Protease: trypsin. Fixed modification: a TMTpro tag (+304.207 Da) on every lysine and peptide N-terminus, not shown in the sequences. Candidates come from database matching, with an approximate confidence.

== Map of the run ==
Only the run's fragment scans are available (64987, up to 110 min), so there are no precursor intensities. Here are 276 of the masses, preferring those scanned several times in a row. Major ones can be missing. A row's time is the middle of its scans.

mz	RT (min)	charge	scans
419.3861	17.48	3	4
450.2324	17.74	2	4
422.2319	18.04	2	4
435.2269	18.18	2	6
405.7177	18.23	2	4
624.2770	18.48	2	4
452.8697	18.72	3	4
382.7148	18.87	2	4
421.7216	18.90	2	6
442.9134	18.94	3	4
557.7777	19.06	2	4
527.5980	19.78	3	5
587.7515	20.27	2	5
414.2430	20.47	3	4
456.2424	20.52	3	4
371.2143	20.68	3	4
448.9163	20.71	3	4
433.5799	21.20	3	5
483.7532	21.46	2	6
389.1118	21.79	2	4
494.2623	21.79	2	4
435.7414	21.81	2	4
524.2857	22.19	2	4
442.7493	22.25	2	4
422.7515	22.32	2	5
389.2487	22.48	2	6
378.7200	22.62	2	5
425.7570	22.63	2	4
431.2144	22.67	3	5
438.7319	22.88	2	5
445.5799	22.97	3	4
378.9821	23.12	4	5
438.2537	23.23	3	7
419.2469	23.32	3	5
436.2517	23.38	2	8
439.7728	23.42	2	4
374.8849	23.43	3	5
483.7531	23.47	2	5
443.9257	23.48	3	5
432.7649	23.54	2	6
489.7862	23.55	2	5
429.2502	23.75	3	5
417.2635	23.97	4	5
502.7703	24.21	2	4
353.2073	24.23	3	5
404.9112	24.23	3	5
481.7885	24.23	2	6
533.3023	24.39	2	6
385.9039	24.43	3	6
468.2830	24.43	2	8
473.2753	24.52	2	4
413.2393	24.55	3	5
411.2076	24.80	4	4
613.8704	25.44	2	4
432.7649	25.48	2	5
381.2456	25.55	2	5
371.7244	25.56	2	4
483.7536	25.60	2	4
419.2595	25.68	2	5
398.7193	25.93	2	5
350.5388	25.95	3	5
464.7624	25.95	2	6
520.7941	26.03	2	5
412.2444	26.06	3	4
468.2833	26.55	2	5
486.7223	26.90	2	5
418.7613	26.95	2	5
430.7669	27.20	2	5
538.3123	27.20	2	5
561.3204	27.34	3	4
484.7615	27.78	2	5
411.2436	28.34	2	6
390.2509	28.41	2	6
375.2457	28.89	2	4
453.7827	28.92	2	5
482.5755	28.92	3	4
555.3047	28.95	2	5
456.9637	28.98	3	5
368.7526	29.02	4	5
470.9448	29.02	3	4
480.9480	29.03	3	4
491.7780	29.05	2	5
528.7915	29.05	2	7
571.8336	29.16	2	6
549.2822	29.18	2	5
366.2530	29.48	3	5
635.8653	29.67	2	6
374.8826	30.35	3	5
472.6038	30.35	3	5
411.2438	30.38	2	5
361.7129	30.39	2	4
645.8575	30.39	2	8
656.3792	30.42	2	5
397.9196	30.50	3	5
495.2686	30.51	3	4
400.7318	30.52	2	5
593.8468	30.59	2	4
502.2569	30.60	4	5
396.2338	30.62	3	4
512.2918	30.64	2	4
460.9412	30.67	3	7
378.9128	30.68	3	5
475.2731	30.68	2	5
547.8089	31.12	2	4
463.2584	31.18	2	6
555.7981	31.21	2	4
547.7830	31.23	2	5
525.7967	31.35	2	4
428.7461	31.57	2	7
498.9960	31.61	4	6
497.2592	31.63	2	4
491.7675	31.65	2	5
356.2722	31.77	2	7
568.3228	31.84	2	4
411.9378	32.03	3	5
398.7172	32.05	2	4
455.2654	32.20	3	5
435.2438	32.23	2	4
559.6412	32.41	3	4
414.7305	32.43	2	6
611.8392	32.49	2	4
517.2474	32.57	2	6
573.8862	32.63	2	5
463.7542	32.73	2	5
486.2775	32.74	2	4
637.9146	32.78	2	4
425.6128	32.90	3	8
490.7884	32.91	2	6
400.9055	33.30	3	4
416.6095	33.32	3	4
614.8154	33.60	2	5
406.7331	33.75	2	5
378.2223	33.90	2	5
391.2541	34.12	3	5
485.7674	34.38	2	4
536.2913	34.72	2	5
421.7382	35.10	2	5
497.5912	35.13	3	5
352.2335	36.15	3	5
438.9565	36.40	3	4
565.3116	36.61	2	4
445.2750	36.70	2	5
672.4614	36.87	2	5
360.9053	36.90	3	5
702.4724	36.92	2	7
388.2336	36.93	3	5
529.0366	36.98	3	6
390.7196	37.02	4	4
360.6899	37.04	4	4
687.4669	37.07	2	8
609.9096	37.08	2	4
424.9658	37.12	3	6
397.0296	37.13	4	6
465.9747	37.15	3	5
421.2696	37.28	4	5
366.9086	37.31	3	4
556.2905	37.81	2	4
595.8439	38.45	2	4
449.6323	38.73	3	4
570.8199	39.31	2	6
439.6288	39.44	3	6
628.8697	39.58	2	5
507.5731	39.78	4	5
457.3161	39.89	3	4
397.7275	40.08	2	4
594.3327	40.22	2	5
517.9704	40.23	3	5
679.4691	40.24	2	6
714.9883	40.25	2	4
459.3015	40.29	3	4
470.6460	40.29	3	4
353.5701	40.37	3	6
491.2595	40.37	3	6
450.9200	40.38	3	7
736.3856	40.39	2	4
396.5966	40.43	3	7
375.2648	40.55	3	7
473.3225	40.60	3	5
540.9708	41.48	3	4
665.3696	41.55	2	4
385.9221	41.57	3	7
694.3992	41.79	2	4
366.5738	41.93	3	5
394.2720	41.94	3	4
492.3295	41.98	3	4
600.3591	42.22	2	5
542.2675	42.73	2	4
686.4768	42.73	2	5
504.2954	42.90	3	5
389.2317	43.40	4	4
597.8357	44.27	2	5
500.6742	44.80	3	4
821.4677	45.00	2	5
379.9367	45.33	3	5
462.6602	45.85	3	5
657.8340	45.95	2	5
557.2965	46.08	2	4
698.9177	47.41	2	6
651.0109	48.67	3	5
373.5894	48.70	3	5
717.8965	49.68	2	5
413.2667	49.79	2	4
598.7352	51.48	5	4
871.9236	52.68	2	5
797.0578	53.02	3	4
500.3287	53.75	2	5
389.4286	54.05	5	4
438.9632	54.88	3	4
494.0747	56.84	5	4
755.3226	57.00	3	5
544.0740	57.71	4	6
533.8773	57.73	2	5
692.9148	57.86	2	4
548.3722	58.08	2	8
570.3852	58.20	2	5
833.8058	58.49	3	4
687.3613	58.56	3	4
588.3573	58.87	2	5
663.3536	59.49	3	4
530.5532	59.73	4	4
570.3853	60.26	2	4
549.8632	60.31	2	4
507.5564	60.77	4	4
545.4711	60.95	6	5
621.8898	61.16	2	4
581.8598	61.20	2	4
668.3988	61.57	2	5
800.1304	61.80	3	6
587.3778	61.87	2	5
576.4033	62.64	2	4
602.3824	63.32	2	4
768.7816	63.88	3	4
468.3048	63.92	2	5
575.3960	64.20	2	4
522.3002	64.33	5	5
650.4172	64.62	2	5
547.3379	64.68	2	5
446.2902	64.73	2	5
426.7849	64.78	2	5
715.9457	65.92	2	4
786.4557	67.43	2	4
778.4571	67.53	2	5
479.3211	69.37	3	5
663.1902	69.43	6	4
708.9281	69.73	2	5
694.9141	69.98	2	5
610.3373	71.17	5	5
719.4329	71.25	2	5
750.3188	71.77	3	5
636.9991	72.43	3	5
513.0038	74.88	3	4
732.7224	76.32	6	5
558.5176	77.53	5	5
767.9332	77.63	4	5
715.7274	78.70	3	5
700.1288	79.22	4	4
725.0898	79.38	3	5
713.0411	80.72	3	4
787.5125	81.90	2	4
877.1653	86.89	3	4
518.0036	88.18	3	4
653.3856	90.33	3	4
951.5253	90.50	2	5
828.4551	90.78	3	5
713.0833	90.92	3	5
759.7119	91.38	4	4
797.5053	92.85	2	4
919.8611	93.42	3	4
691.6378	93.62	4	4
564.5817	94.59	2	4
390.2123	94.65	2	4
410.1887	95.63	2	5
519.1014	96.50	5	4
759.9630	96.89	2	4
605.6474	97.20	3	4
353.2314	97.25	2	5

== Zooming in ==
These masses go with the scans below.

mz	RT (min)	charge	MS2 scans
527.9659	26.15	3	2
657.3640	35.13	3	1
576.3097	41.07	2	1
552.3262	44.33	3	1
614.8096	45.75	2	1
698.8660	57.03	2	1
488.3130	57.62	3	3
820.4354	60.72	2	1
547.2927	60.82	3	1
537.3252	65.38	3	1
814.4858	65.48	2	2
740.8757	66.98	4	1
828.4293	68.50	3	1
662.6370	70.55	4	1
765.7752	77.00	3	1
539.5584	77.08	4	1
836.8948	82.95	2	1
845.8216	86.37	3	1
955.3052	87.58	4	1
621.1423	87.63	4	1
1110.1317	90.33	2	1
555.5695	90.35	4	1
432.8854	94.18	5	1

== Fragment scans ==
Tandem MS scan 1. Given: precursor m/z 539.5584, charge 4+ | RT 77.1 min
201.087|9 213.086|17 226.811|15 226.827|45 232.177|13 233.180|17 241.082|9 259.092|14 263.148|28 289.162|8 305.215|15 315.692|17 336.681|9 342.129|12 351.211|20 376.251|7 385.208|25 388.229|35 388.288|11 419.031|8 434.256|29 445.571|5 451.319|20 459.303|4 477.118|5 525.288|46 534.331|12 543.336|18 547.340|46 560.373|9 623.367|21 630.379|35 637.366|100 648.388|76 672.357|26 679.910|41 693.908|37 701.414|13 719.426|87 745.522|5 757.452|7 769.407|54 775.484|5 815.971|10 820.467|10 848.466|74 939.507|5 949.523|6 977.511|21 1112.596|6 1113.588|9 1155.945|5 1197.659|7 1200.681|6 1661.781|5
What it could be:
#1 AELRPLTMGLPFHVNR: 0.99
Fragment assignments: {"637.366": "b9++", "769.407": "y6", "525.288": "y4", "693.908": "b10++", "388.229": "y3", "263.148": "y4++", "672.357": "y5", "385.208": "y6++", "543.336": "b7++", "305.215": "tag ion", "534.331": "b7-H2O++", "815.971": "b12++", "336.681": "y5++", "289.162": "y2", "376.251": "b1", "757.452": "b4-NH3", "939.507": "y8"}

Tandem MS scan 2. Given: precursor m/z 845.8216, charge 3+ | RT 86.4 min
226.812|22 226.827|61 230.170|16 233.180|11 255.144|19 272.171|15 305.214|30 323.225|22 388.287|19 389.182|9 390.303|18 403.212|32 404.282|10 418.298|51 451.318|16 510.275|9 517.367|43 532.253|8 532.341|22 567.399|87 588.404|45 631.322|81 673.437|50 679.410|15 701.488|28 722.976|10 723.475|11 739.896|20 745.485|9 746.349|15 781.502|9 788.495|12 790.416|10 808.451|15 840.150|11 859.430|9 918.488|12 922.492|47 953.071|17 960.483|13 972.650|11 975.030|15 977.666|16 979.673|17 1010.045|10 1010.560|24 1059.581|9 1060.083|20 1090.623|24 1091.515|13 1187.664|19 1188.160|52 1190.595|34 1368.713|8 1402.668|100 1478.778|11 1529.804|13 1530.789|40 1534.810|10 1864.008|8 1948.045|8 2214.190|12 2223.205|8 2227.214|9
What it could be:
#1 LVALKPDVMTLDVEMPR: 0.99
Fragment assignments: {"1402.668": "y12", "567.399": "b5++", "631.322": "y5", "418.298": "b1", "673.437": "b7++", "588.404": "b3", "517.367": "b2", "1190.595": "y10", "403.212": "y3", "305.214": "tag ion", "701.488": "b4", "1060.083": "y16++ M+1", "255.144": "y2-NH3", "390.303": "a1", "953.071": "b12++", "746.349": "y6", "272.171": "y2", "1091.515": "y9", "960.483": "y8", "788.495": "b9++", "723.475": "b8++ M+1", "840.150": "precursor-NH3+++", "1010.045": "y15++", "722.976": "b8++", "859.430": "y7", "1059.581": "y16++", "532.253": "y4", "1948.045": "y14"}

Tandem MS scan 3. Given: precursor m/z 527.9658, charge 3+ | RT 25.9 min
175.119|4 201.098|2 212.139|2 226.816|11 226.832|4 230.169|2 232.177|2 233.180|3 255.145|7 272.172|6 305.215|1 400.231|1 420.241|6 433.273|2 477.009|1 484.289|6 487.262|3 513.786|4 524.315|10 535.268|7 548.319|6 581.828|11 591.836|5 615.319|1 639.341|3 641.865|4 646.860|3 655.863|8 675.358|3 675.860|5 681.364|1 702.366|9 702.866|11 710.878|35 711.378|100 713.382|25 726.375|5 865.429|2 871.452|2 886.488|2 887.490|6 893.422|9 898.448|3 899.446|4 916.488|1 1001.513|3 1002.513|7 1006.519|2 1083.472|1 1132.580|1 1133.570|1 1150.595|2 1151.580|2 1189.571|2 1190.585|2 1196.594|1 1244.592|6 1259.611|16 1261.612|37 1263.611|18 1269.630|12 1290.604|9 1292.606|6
What it could be:
#1 DDKQSQPR: 0.99
Fragment assignments: {"581.828": "y7++", "524.315": "y6++", "655.863": "b6++", "535.268": "b2", "255.145": "y2-NH3", "420.241": "b1", "484.289": "b3++", "548.319": "b4++", "272.172": "y2", "591.836": "b5++", "175.119": "y1", "646.860": "b6-H2O++", "487.262": "y4", "305.215": "tag ion", "400.231": "y3", "615.319": "y5"}

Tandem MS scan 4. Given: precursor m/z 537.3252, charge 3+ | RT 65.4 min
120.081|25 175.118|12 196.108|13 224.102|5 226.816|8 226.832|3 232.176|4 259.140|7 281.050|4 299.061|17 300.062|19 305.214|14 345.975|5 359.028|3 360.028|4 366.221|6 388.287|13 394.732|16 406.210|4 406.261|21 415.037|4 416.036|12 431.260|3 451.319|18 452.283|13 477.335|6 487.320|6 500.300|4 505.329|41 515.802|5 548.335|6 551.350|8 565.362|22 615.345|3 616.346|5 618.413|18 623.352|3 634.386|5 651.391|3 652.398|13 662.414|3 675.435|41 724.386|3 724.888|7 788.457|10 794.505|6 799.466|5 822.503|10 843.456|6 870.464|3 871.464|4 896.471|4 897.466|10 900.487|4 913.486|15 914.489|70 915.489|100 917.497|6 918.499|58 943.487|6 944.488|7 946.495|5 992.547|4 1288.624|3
What it could be:
#1 TVIGFGS[Dehydrated]PNK: 0.85
Fragment assignments: {"918.499": "y6-NH3", "505.329": "b2", "675.435": "b4", "120.081": "immonium F", "565.362": "y2", "406.261": "b1", "451.319": "y1", "618.413": "b3", "394.732": "y5++", "305.214": "tag ion", "788.457": "y5", "822.503": "b5", "794.505": "a5", "366.221": "y4++", "477.335": "a2", "548.335": "y2-NH3", "487.320": "b2-H2O", "224.102": "internal-GS[Dehydrated]P", "992.547": "y7", "662.414": "y3"}

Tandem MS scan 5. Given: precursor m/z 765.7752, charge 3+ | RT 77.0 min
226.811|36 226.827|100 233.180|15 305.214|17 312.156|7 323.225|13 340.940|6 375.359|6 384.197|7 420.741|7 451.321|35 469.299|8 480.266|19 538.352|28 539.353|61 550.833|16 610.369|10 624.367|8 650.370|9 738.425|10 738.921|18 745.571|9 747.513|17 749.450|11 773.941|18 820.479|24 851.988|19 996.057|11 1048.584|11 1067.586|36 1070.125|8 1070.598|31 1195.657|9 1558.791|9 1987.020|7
What it could be:
#1 KAEYFLDAVGIPHAR: 0.99
Fragment assignments: {"820.479": "y8", "480.266": "y4", "851.988": "b10++", "773.941": "b8++", "305.214": "tag ion", "550.833": "b4++", "1048.584": "y10", "749.450": "y7", "738.425": "b7++", "650.370": "y6", "1558.791": "y14", "1195.657": "y11", "469.299": "b3++", "624.367": "b5++"}

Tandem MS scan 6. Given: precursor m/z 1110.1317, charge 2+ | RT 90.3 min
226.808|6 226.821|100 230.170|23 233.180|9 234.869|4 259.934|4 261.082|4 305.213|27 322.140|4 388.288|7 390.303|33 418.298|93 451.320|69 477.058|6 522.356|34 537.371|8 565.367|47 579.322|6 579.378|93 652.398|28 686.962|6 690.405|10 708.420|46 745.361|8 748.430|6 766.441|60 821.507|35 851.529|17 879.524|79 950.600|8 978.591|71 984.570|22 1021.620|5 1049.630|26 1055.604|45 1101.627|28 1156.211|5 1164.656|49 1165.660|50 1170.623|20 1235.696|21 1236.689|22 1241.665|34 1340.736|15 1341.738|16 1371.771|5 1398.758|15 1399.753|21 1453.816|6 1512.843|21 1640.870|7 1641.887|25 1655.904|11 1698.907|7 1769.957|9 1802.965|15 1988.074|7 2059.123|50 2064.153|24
What it could be:
#1 LFSNLVADAYLEGAK: 0.99
Fragment assignments: {"418.298": "b1", "579.378": "y3", "879.524": "b5", "978.591": "b6", "451.320": "y1", "766.441": "b4", "1165.660": "b8 M+1", "1164.656": "b8", "565.367": "b2", "708.420": "y4", "1055.604": "y7", "821.507": "y5", "1241.665": "y9", "522.356": "y2", "390.303": "a1", "652.398": "b3", "1101.627": "precursor-NH3++", "305.213": "tag ion", "1049.630": "b7", "1236.689": "b9 M+1", "984.570": "y6", "1235.696": "b9", "1399.753": "b10 M+1", "1170.623": "y8", "851.529": "a5", "1341.738": "y10 M+1", "1398.758": "b10", "1340.736": "y10", "690.405": "y4-H2O", "537.371": "a2", "950.600": "a6", "1640.870": "b12", "748.430": "b4-H2O", "1453.816": "y11"}

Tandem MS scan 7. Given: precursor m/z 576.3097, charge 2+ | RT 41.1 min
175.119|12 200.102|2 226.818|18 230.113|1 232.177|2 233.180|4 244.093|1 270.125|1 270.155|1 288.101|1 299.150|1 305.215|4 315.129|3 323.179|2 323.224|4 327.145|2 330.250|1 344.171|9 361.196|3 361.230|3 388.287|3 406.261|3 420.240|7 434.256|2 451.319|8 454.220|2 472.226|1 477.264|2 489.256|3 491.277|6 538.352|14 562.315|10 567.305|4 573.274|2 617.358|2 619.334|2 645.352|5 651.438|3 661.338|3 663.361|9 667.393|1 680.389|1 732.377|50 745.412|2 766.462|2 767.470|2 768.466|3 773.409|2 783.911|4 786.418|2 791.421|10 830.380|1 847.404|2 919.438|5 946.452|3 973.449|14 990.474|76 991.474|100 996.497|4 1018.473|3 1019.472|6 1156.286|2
What it could be:
#1 DAATQWR: 0.99
Fragment assignments: {"732.377": "y6", "175.119": "y1", "791.421": "b5", "562.315": "b3", "344.171": "y2-NH3", "663.361": "b4", "420.240": "b1", "491.277": "b2", "645.352": "b4-H2O", "305.215": "tag ion", "567.305": "precursor-H2O++", "361.196": "y2", "489.256": "y3", "661.338": "y5", "773.409": "b5-H2O", "573.274": "y4-NH3", "472.226": "y3-NH3"}

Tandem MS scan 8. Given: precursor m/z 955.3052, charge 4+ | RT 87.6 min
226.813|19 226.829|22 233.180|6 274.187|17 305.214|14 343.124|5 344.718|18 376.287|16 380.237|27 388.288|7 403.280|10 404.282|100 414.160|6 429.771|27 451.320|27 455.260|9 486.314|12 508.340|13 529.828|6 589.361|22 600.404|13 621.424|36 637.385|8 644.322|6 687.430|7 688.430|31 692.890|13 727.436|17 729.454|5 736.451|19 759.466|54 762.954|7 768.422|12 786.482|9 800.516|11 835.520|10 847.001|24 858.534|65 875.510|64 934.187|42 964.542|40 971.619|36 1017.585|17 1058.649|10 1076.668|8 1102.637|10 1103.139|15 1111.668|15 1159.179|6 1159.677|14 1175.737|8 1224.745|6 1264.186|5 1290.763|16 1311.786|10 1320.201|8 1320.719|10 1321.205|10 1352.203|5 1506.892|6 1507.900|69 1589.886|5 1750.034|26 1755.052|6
What it could be:
#1 GNLVAVISN[Deamidated]GTAVLGLGNIGPAAGKPVMEGK: 0.85
Fragment assignments: {"858.534": "b6", "875.510": "y12++", "759.466": "b5", "964.542": "y6", "971.619": "b7", "688.430": "b4", "451.320": "y1", "847.001": "y11++", "589.361": "b3", "727.436": "y8++", "1017.585": "y15++", "1103.139": "y17++ M+1", "305.214": "tag ion", "1159.677": "y18++ M+1", "508.340": "y2", "768.422": "y4", "1102.637": "y17++", "1058.649": "b8", "637.385": "y3", "762.954": "y9++", "1159.179": "y18++", "1506.892": "y9-H2O", "729.454": "internal-PAAGK"}

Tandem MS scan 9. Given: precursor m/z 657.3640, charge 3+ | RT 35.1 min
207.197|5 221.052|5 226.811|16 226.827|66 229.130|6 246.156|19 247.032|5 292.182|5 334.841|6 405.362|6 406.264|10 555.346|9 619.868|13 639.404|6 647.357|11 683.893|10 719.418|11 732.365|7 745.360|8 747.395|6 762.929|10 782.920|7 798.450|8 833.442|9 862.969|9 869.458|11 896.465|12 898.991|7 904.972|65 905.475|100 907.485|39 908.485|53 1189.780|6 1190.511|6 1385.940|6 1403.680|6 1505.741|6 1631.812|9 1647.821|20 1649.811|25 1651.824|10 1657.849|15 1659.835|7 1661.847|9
What it could be:
#1 TAAEKEQASAQ[Deamidated]AR: 0.99
Fragment assignments: {"246.156": "y2", "619.868": "b6++", "719.418": "b8++", "647.357": "y9++", "406.264": "b1", "683.893": "b7++", "762.929": "b9++", "862.969": "b11++", "555.346": "b5++", "798.450": "b10++", "782.920": "y12++", "732.365": "y7", "747.395": "y11++", "229.130": "y2-NH3"}

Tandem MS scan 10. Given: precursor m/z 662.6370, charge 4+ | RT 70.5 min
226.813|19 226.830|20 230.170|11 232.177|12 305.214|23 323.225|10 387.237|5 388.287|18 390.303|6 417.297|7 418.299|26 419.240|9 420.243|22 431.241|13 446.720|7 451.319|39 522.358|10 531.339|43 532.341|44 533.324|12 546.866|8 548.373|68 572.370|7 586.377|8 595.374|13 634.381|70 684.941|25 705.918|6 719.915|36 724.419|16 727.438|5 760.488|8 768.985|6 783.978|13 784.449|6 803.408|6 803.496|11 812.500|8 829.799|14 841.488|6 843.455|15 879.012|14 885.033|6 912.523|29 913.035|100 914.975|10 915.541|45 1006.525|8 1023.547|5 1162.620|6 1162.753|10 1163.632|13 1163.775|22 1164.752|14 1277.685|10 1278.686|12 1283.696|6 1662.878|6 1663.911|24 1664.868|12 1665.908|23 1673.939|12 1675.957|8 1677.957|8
What it could be:
#1 LLKEYLPASYHEGSK: 0.99
Fragment assignments: {"451.319": "y1", "418.299": "b1", "684.941": "b6++", "305.214": "tag ion", "724.419": "y4", "843.455": "y5-H2O", "595.374": "y3", "431.241": "y5++", "803.496": "b9-H2O++", "1006.525": "y6-H2O", "812.500": "b9++", "546.866": "b4++", "768.985": "b8++", "885.033": "b10-H2O++", "390.303": "a1"}

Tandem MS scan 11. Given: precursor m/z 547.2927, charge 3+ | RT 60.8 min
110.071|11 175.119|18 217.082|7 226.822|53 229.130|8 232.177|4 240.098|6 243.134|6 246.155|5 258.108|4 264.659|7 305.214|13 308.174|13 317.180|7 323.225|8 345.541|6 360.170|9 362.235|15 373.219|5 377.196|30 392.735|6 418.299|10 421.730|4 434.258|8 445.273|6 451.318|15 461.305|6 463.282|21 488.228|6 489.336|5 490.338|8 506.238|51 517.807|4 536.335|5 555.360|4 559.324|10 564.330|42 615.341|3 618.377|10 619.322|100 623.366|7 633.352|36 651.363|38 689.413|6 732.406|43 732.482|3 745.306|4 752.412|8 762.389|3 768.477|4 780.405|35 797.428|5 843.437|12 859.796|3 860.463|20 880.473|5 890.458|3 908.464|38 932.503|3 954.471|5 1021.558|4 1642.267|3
What it could be:
#1 GTTSEQIIEMAR: 0.99
Fragment assignments: {"619.322": "y5", "506.238": "y4", "732.406": "y6", "564.330": "b3", "908.464": "b6", "651.363": "b4", "633.352": "b4-H2O", "780.405": "b5", "377.196": "y3", "463.282": "b2", "860.463": "y7", "175.119": "y1", "362.235": "b1", "305.214": "tag ion", "843.437": "y7-NH3", "360.170": "y3-NH3", "229.130": "y2-NH3", "752.412": "a5", "623.366": "a4", "217.082": "internal-SE", "445.273": "b2-H2O", "488.228": "y4-H2O", "243.134": "internal-IE", "240.098": "internal-EQ-H2O", "536.335": "a3", "880.473": "a6", "246.155": "y2", "421.730": "y7-H2O++", "258.108": "internal-EQ", "762.389": "b5-H2O", "890.458": "b6-H2O"}

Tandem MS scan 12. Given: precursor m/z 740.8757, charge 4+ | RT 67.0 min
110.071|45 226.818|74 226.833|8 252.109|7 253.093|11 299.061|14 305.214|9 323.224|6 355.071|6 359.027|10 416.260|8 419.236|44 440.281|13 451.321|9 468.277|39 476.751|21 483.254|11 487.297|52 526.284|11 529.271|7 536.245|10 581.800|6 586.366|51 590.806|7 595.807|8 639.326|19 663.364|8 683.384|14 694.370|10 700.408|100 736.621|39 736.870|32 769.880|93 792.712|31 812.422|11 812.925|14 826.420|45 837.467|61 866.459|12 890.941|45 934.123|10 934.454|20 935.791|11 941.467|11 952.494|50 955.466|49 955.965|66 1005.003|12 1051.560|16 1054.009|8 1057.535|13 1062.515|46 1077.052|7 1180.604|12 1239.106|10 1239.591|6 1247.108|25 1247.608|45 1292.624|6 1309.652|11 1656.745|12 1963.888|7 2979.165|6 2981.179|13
What it could be:
#1 YPEDRPQSFNIEEVDHNVAQLR: 0.99
Fragment assignments: {"700.408": "y6", "769.880": "b10++", "955.965": "b13++ M+1", "837.467": "y7", "487.297": "y4", "586.366": "y5", "952.494": "y8", "955.466": "b13++", "1062.515": "b15++", "826.420": "b11++", "890.941": "b12++", "1247.608": "y21++ M+1", "110.071": "immonium H", "419.236": "y7++", "468.277": "b1", "736.621": "precursor-NH3++++", "736.870": "precursor-NH3++++ M+1", "1247.108": "y21++", "476.751": "y8++", "639.326": "b8++", "1051.560": "y9", "683.384": "y6-NH3", "440.281": "a1", "1180.604": "y10", "1005.003": "b14++", "1309.652": "y11", "483.254": "b5++", "253.093": "internal-DH", "526.284": "y9++", "694.370": "b3", "305.214": "tag ion", "416.260": "y3", "1054.009": "b15-NH3++", "595.807": "b7++", "252.109": "internal-HN", "590.806": "y10++", "581.800": "y10-H2O++", "1292.624": "y11-NH3"}

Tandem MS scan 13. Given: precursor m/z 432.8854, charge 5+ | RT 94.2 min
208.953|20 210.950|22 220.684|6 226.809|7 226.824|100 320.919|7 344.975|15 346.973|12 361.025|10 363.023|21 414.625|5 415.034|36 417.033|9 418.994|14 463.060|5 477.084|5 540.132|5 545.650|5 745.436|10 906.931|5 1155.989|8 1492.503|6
What it could be: no confident match

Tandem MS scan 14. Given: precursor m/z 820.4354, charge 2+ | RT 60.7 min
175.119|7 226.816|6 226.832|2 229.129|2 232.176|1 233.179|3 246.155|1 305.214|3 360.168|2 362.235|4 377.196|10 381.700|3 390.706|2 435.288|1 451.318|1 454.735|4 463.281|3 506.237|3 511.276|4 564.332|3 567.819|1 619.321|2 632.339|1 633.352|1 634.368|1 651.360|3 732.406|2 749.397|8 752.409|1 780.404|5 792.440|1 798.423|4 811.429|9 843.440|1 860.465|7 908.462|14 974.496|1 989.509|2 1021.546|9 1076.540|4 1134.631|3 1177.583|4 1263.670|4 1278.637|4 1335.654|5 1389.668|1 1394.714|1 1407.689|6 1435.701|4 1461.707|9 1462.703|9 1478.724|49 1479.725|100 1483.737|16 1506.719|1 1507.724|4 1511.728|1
The same neutral mass as scan 11, at another charge and at about the same time. Shared peaks include scan 11's b6, y1, y2, y3, y4, y5, y6 and y7.
What it could be:
#1 GTTSEQIIEMAR: 0.99
Fragment assignments: {"908.462": "b6", "377.196": "y3", "1021.546": "b7", "811.429": "precursor-H2O++", "175.119": "y1", "860.465": "y7", "780.404": "b5", "1076.540": "y9", "1263.670": "b9", "1177.583": "y10", "362.235": "b1", "1278.637": "y11", "1134.631": "b8", "506.237": "y4", "463.281": "b2", "564.332": "b3", "651.360": "b4", "305.214": "tag ion", "732.406": "y6", "360.168": "y3-NH3", "989.509": "y8", "619.321": "y5", "229.129": "y2-NH3", "1394.714": "b10", "435.288": "a2", "246.155": "y2", "633.352": "b4-H2O", "752.409": "a5", "843.440": "y7-NH3"}

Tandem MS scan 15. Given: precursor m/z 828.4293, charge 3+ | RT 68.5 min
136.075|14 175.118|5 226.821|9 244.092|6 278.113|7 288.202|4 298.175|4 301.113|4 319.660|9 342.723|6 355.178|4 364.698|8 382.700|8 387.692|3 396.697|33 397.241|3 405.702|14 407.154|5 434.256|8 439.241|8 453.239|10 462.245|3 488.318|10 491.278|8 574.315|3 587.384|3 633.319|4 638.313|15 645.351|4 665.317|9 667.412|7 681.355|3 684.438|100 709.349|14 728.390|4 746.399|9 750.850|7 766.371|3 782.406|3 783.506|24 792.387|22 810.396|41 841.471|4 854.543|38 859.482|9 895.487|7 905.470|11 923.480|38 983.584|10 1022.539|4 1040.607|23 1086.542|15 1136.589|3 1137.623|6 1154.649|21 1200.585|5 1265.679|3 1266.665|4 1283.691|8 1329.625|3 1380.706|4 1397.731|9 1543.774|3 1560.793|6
What it could be:
#1 EGM[Oxidation]ATIYNENGEAVPVTVLR: 0.99
Fragment assignments: {"684.438": "y6", "810.396": "b5", "923.480": "b6", "854.543": "y8", "783.506": "y7", "1040.607": "y10", "792.387": "b5-H2O", "1154.649": "y11", "1086.542": "b7", "638.313": "b3", "136.075": "immonium Y", "709.349": "b4", "905.470": "b6-H2O", "488.318": "y4", "983.584": "y9", "746.399": "b5-CH4SO", "1397.731": "y13", "859.482": "b6-CH4SO", "491.278": "b2", "1283.691": "y12", "434.256": "b1", "278.113": "internal-YN", "667.412": "y6-NH3", "895.487": "a6", "1137.623": "y11-NH3", "244.092": "internal-NE", "1560.793": "y14", "342.723": "y6++", "175.118": "y1", "407.154": "internal-YNE", "1200.585": "b8", "645.351": "b4-CH4SO", "1022.539": "b7-CH4SO", "1380.706": "y13-NH3", "298.175": "internal-PVT", "1266.665": "y12-NH3", "301.113": "internal-ENG", "288.202": "y2", "1543.774": "y14-NH3", "681.355": "a4", "397.241": "internal-VPVT", "1265.679": "y12-H2O", "1329.625": "b9", "587.384": "y5", "782.406": "a5", "1136.589": "b8-CH4SO", "574.315": "b3-CH4SO"}

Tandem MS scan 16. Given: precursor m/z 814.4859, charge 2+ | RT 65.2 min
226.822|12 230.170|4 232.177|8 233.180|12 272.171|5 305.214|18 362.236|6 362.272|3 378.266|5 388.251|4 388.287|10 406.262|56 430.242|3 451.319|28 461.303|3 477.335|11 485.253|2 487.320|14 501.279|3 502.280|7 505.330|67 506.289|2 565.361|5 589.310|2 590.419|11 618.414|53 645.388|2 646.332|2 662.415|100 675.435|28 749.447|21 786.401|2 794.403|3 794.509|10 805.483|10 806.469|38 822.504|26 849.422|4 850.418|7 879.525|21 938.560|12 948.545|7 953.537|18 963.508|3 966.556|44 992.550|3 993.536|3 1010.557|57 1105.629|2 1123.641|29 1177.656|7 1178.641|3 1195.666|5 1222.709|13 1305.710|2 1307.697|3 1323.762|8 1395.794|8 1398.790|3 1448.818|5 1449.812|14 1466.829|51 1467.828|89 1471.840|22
Against scan 4, this peptide measures about 18.00 Da heavier. The peaks in common include scan 4's b1, b2, b3, b4, b5, y1, y2 and y3. Moved by the same mass: that scan's y5 to 806.469, y7 to 1010.557.
What it could be:
#1 TVIGFGSPNK: 0.99
Fragment assignments: {"662.415": "y3", "505.330": "b2", "1010.557": "y7", "406.262": "b1", "618.414": "b3", "966.556": "b7", "806.469": "y5", "1123.641": "y8", "675.435": "b4", "451.319": "y1", "822.504": "b5", "749.447": "y4", "879.525": "b6", "953.537": "y6", "305.214": "tag ion", "487.320": "b2-H2O", "1222.709": "y9", "938.560": "a7", "590.419": "a3", "477.335": "a2", "794.509": "a5", "805.483": "precursor-H2O++", "948.545": "b7-H2O", "1177.656": "b9", "378.266": "a1", "565.361": "y2", "992.550": "y7-H2O", "993.536": "y7-NH3", "645.388": "y3-NH3", "1105.629": "y8-H2O"}

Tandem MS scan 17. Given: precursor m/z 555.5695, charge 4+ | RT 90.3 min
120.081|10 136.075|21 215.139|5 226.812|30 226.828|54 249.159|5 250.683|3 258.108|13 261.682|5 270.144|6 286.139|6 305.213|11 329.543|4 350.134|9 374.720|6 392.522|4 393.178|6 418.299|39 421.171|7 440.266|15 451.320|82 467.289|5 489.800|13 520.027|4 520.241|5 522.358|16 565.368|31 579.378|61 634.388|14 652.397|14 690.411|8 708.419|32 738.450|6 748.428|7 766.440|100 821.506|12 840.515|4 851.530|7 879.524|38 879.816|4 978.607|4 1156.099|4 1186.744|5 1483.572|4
Same neutral mass as scan 6, at another charge and at about the same time. The peaks in common include that scan's b3, b4, b5, y1, y2, y3, y4 and y5.
What it could be:
#1 LFSNLVADAYLEGAK: 0.99
Fragment assignments: {"766.440": "b4", "451.320": "y1", "579.378": "y3", "418.299": "b1", "879.524": "b5", "708.419": "y4", "565.368": "b2", "136.075": "immonium Y", "522.358": "y2", "634.388": "b3-H2O", "652.397": "b3", "258.108": "internal-ADA", "821.506": "y5", "305.213": "tag ion", "120.081": "immonium F", "350.134": "internal-DAY", "690.411": "y4-H2O", "421.171": "internal-ADAY", "851.530": "a5", "748.428": "b4-H2O", "738.450": "a4", "286.139": "internal-VAD", "261.682": "y2++"}

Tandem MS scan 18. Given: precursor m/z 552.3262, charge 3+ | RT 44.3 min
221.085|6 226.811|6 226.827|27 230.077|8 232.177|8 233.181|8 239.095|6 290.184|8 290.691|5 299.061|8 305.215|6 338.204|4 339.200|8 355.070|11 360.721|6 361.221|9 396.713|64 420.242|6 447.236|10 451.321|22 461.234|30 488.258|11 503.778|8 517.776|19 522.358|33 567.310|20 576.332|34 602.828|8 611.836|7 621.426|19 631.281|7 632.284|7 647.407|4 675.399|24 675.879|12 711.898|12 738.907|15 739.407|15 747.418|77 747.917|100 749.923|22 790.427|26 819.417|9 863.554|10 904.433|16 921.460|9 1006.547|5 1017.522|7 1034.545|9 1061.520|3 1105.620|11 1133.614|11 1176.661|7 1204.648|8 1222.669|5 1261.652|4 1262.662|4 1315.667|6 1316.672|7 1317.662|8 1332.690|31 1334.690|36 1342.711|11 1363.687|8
What it could be:
#1 TRDN[Deamidated]EIVAK: 0.98
Fragment assignments: {"396.713": "b4++", "522.358": "y2", "461.234": "b5++", "451.321": "y1", "567.310": "b7++", "517.776": "b6++", "621.426": "y3", "904.433": "b5-NH3", "1105.620": "a7", "1133.614": "b7", "863.554": "y5", "1034.545": "b6", "921.460": "b5", "602.828": "b8++", "1204.648": "b8", "339.200": "b3++", "1017.522": "b6-NH3", "1176.661": "a8", "305.215": "tag ion", "1006.547": "a6"}

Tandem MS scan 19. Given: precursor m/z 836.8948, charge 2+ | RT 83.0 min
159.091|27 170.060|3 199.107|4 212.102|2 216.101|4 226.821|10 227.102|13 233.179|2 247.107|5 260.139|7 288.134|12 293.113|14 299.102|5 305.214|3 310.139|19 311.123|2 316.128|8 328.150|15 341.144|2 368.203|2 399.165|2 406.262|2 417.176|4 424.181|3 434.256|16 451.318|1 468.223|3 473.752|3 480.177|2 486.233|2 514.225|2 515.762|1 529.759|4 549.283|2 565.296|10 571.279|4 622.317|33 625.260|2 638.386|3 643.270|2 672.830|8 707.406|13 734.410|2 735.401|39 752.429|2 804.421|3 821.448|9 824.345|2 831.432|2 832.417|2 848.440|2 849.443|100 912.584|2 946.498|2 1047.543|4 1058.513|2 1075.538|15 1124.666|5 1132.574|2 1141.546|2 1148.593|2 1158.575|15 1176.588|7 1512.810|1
What it could be:
#1 EMGINPETWEY: 0.99
Fragment assignments: {"849.443": "b5", "735.401": "b4", "622.317": "b3", "159.091": "immonium W", "310.139": "internal-PET-H2O", "434.256": "b1", "1158.575": "b8-H2O", "328.150": "internal-PET", "1075.538": "b7", "293.113": "y2-H2O", "707.406": "a4", "227.102": "internal-PE", "288.134": "internal-TW", "565.296": "b2", "821.448": "a5", "316.128": "internal-WE", "1176.588": "b8", "260.139": "internal-TW-CO", "1047.543": "a7", "417.176": "internal-ETW", "199.107": "internal-PE-CO", "305.214": "tag ion", "311.123": "y2", "212.102": "internal-NP", "406.262": "a1", "643.270": "internal-PETWE", "832.417": "b5-NH3", "831.432": "b5-H2O", "1148.593": "a8", "341.144": "internal-NPE", "399.165": "internal-ETW-H2O", "824.345": "y6", "1058.513": "b7-NH3", "946.498": "b6", "514.225": "internal-PETW"}

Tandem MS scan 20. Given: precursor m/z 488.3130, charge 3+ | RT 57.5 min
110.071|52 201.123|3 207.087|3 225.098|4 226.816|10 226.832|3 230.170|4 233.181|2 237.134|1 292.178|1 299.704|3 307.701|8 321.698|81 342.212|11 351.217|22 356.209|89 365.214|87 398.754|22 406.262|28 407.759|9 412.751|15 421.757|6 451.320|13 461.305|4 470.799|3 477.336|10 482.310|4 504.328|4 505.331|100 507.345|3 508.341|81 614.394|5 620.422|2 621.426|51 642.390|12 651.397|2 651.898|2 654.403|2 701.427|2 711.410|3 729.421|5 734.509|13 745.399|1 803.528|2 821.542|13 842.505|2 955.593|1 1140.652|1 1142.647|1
What it could be:
#1 TVHSLLGK: 0.99
Fragment assignments: {"505.331": "b2", "356.209": "b4-H2O++", "365.214": "b4++", "508.341": "y2", "321.698": "b3++", "110.071": "immonium H", "621.426": "y3", "406.262": "b1", "412.751": "b5-H2O++", "451.320": "y1", "734.509": "y4", "821.542": "y5", "642.390": "b3", "477.336": "a2", "421.757": "b5++", "729.421": "b4", "614.394": "a3", "225.098": "internal-HS", "482.310": "precursor-H2O+++", "470.799": "y6-H2O++", "201.123": "internal-SL", "711.410": "b4-H2O", "207.087": "internal-HS-H2O", "842.505": "b5", "701.427": "a4", "803.528": "y5-H2O", "955.593": "b6", "237.134": "internal-VH"}

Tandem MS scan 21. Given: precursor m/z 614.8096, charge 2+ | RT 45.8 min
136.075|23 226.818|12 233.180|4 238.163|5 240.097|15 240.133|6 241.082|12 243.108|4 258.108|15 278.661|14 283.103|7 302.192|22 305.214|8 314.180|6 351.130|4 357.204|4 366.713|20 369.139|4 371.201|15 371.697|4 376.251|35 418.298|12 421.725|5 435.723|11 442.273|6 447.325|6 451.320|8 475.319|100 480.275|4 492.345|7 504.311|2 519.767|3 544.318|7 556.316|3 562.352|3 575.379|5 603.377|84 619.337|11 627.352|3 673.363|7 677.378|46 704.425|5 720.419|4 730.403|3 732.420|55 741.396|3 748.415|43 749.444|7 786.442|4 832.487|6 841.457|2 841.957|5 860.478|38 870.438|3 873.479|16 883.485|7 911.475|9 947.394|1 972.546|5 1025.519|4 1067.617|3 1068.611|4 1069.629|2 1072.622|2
What it could be:
#1 IGSDAYNQG: 0.98
Fragment assignments: {"475.319": "b2", "677.378": "b4", "748.415": "b5", "136.075": "immonium Y", "418.298": "b1", "911.475": "b6", "305.214": "tag ion", "883.485": "a6", "447.325": "a2", "720.419": "a5", "1025.519": "b7", "562.352": "b3", "730.403": "b5-H2O"}

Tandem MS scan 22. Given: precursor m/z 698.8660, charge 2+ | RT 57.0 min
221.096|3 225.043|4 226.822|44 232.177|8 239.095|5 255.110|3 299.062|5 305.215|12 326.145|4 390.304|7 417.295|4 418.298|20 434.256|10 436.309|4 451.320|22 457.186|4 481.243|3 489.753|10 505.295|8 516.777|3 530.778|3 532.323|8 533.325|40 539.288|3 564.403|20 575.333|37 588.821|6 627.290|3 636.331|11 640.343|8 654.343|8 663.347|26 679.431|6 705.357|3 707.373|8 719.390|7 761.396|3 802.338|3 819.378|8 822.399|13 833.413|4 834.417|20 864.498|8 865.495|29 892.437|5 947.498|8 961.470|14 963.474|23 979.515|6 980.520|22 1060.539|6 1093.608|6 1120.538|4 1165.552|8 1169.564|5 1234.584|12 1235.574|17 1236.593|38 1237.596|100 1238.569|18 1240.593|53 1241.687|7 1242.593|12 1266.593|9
What it could be:
#1 EAMADRVVMA: 0.99
Fragment assignments: {"575.333": "y5", "963.474": "y9", "961.470": "b6-NH3", "822.399": "b5", "305.215": "tag ion", "636.331": "b3", "489.753": "b6++", "434.256": "b1", "505.295": "b2", "654.343": "b9++", "707.373": "b4", "1060.539": "b7-NH3", "588.821": "b8++", "892.437": "y8", "539.288": "b7++", "530.778": "b7-NH3++", "221.096": "y2", "481.243": "b6-NH3++", "761.396": "y7"}

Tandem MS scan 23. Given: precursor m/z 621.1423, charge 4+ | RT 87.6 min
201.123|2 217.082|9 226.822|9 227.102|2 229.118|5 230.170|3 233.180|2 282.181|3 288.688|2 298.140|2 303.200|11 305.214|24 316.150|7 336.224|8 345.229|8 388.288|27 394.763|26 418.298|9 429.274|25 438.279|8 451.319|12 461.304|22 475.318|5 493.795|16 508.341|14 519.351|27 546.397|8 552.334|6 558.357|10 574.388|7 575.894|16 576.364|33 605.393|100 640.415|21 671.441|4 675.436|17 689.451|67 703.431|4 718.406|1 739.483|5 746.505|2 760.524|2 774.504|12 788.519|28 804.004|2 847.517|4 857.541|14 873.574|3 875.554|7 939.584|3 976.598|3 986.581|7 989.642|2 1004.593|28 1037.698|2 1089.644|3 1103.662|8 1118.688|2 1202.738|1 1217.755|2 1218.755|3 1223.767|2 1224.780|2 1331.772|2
What it could be:
#1 IGTLVSEVVEIKPGK: 0.99
Fragment assignments: {"605.393": "y3", "689.451": "b4", "576.364": "b3", "788.519": "b5", "1004.593": "b7", "519.351": "y4++", "305.214": "tag ion", "640.415": "y6++", "675.436": "internal-EIK", "575.894": "y5++", "508.341": "y2", "857.541": "b6-H2O", "774.504": "internal-VEIK", "451.319": "y1", "303.200": "y3++", "558.357": "b3-H2O", "418.298": "b1", "217.082": "internal-SE", "1103.662": "b8", "986.581": "b7-H2O", "875.554": "b6", "316.150": "internal-VSE", "739.483": "y8++", "229.118": "internal-EV", "475.318": "b2", "671.441": "b4-H2O", "847.517": "y10++", "976.598": "a7", "298.140": "internal-VSE-H2O", "201.123": "internal-EV-CO", "1037.698": "y4", "760.524": "a5", "1331.772": "b10", "804.004": "y9++", "1202.738": "b9"}

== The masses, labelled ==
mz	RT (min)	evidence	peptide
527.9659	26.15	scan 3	DDKQSQPR
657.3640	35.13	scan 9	TAAEKEQASAQ[Deamidated]AR
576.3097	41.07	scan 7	DAATQWR
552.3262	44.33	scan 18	TRDN[Deamidated]EIVAK
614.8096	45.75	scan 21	IGSDAYNQG
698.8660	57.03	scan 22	EAMADRVVMA
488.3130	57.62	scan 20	TVHSLLGK
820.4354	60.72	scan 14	GTTSEQIIEMAR
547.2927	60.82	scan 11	GTTSEQIIEMAR
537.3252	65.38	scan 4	TVIGFGS[Dehydrated]PNK
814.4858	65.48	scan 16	TVIGFGSPNK
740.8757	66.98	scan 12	YPEDRPQSFNIEEVDHNVAQLR
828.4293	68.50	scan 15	EGM[Oxidation]ATIYNENGEAVPVTVLR
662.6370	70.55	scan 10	LLKEYLPASYHEGSK
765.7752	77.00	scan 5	KAEYFLDAVGIPHAR
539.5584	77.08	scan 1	AELRPLTMGLPFHVNR
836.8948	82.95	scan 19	EMGINPETWEY
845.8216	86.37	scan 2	LVALKPDVMTLDVEMPR
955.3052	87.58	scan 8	GNLVAVISN[Deamidated]GTAVLGLGNIGPAAGKPVMEGK
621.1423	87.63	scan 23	IGTLVSEVVEIKPGK
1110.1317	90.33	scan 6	LFSNLVADAYLEGAK
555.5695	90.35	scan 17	LFSNLVADAYLEGAK
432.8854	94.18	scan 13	unassigned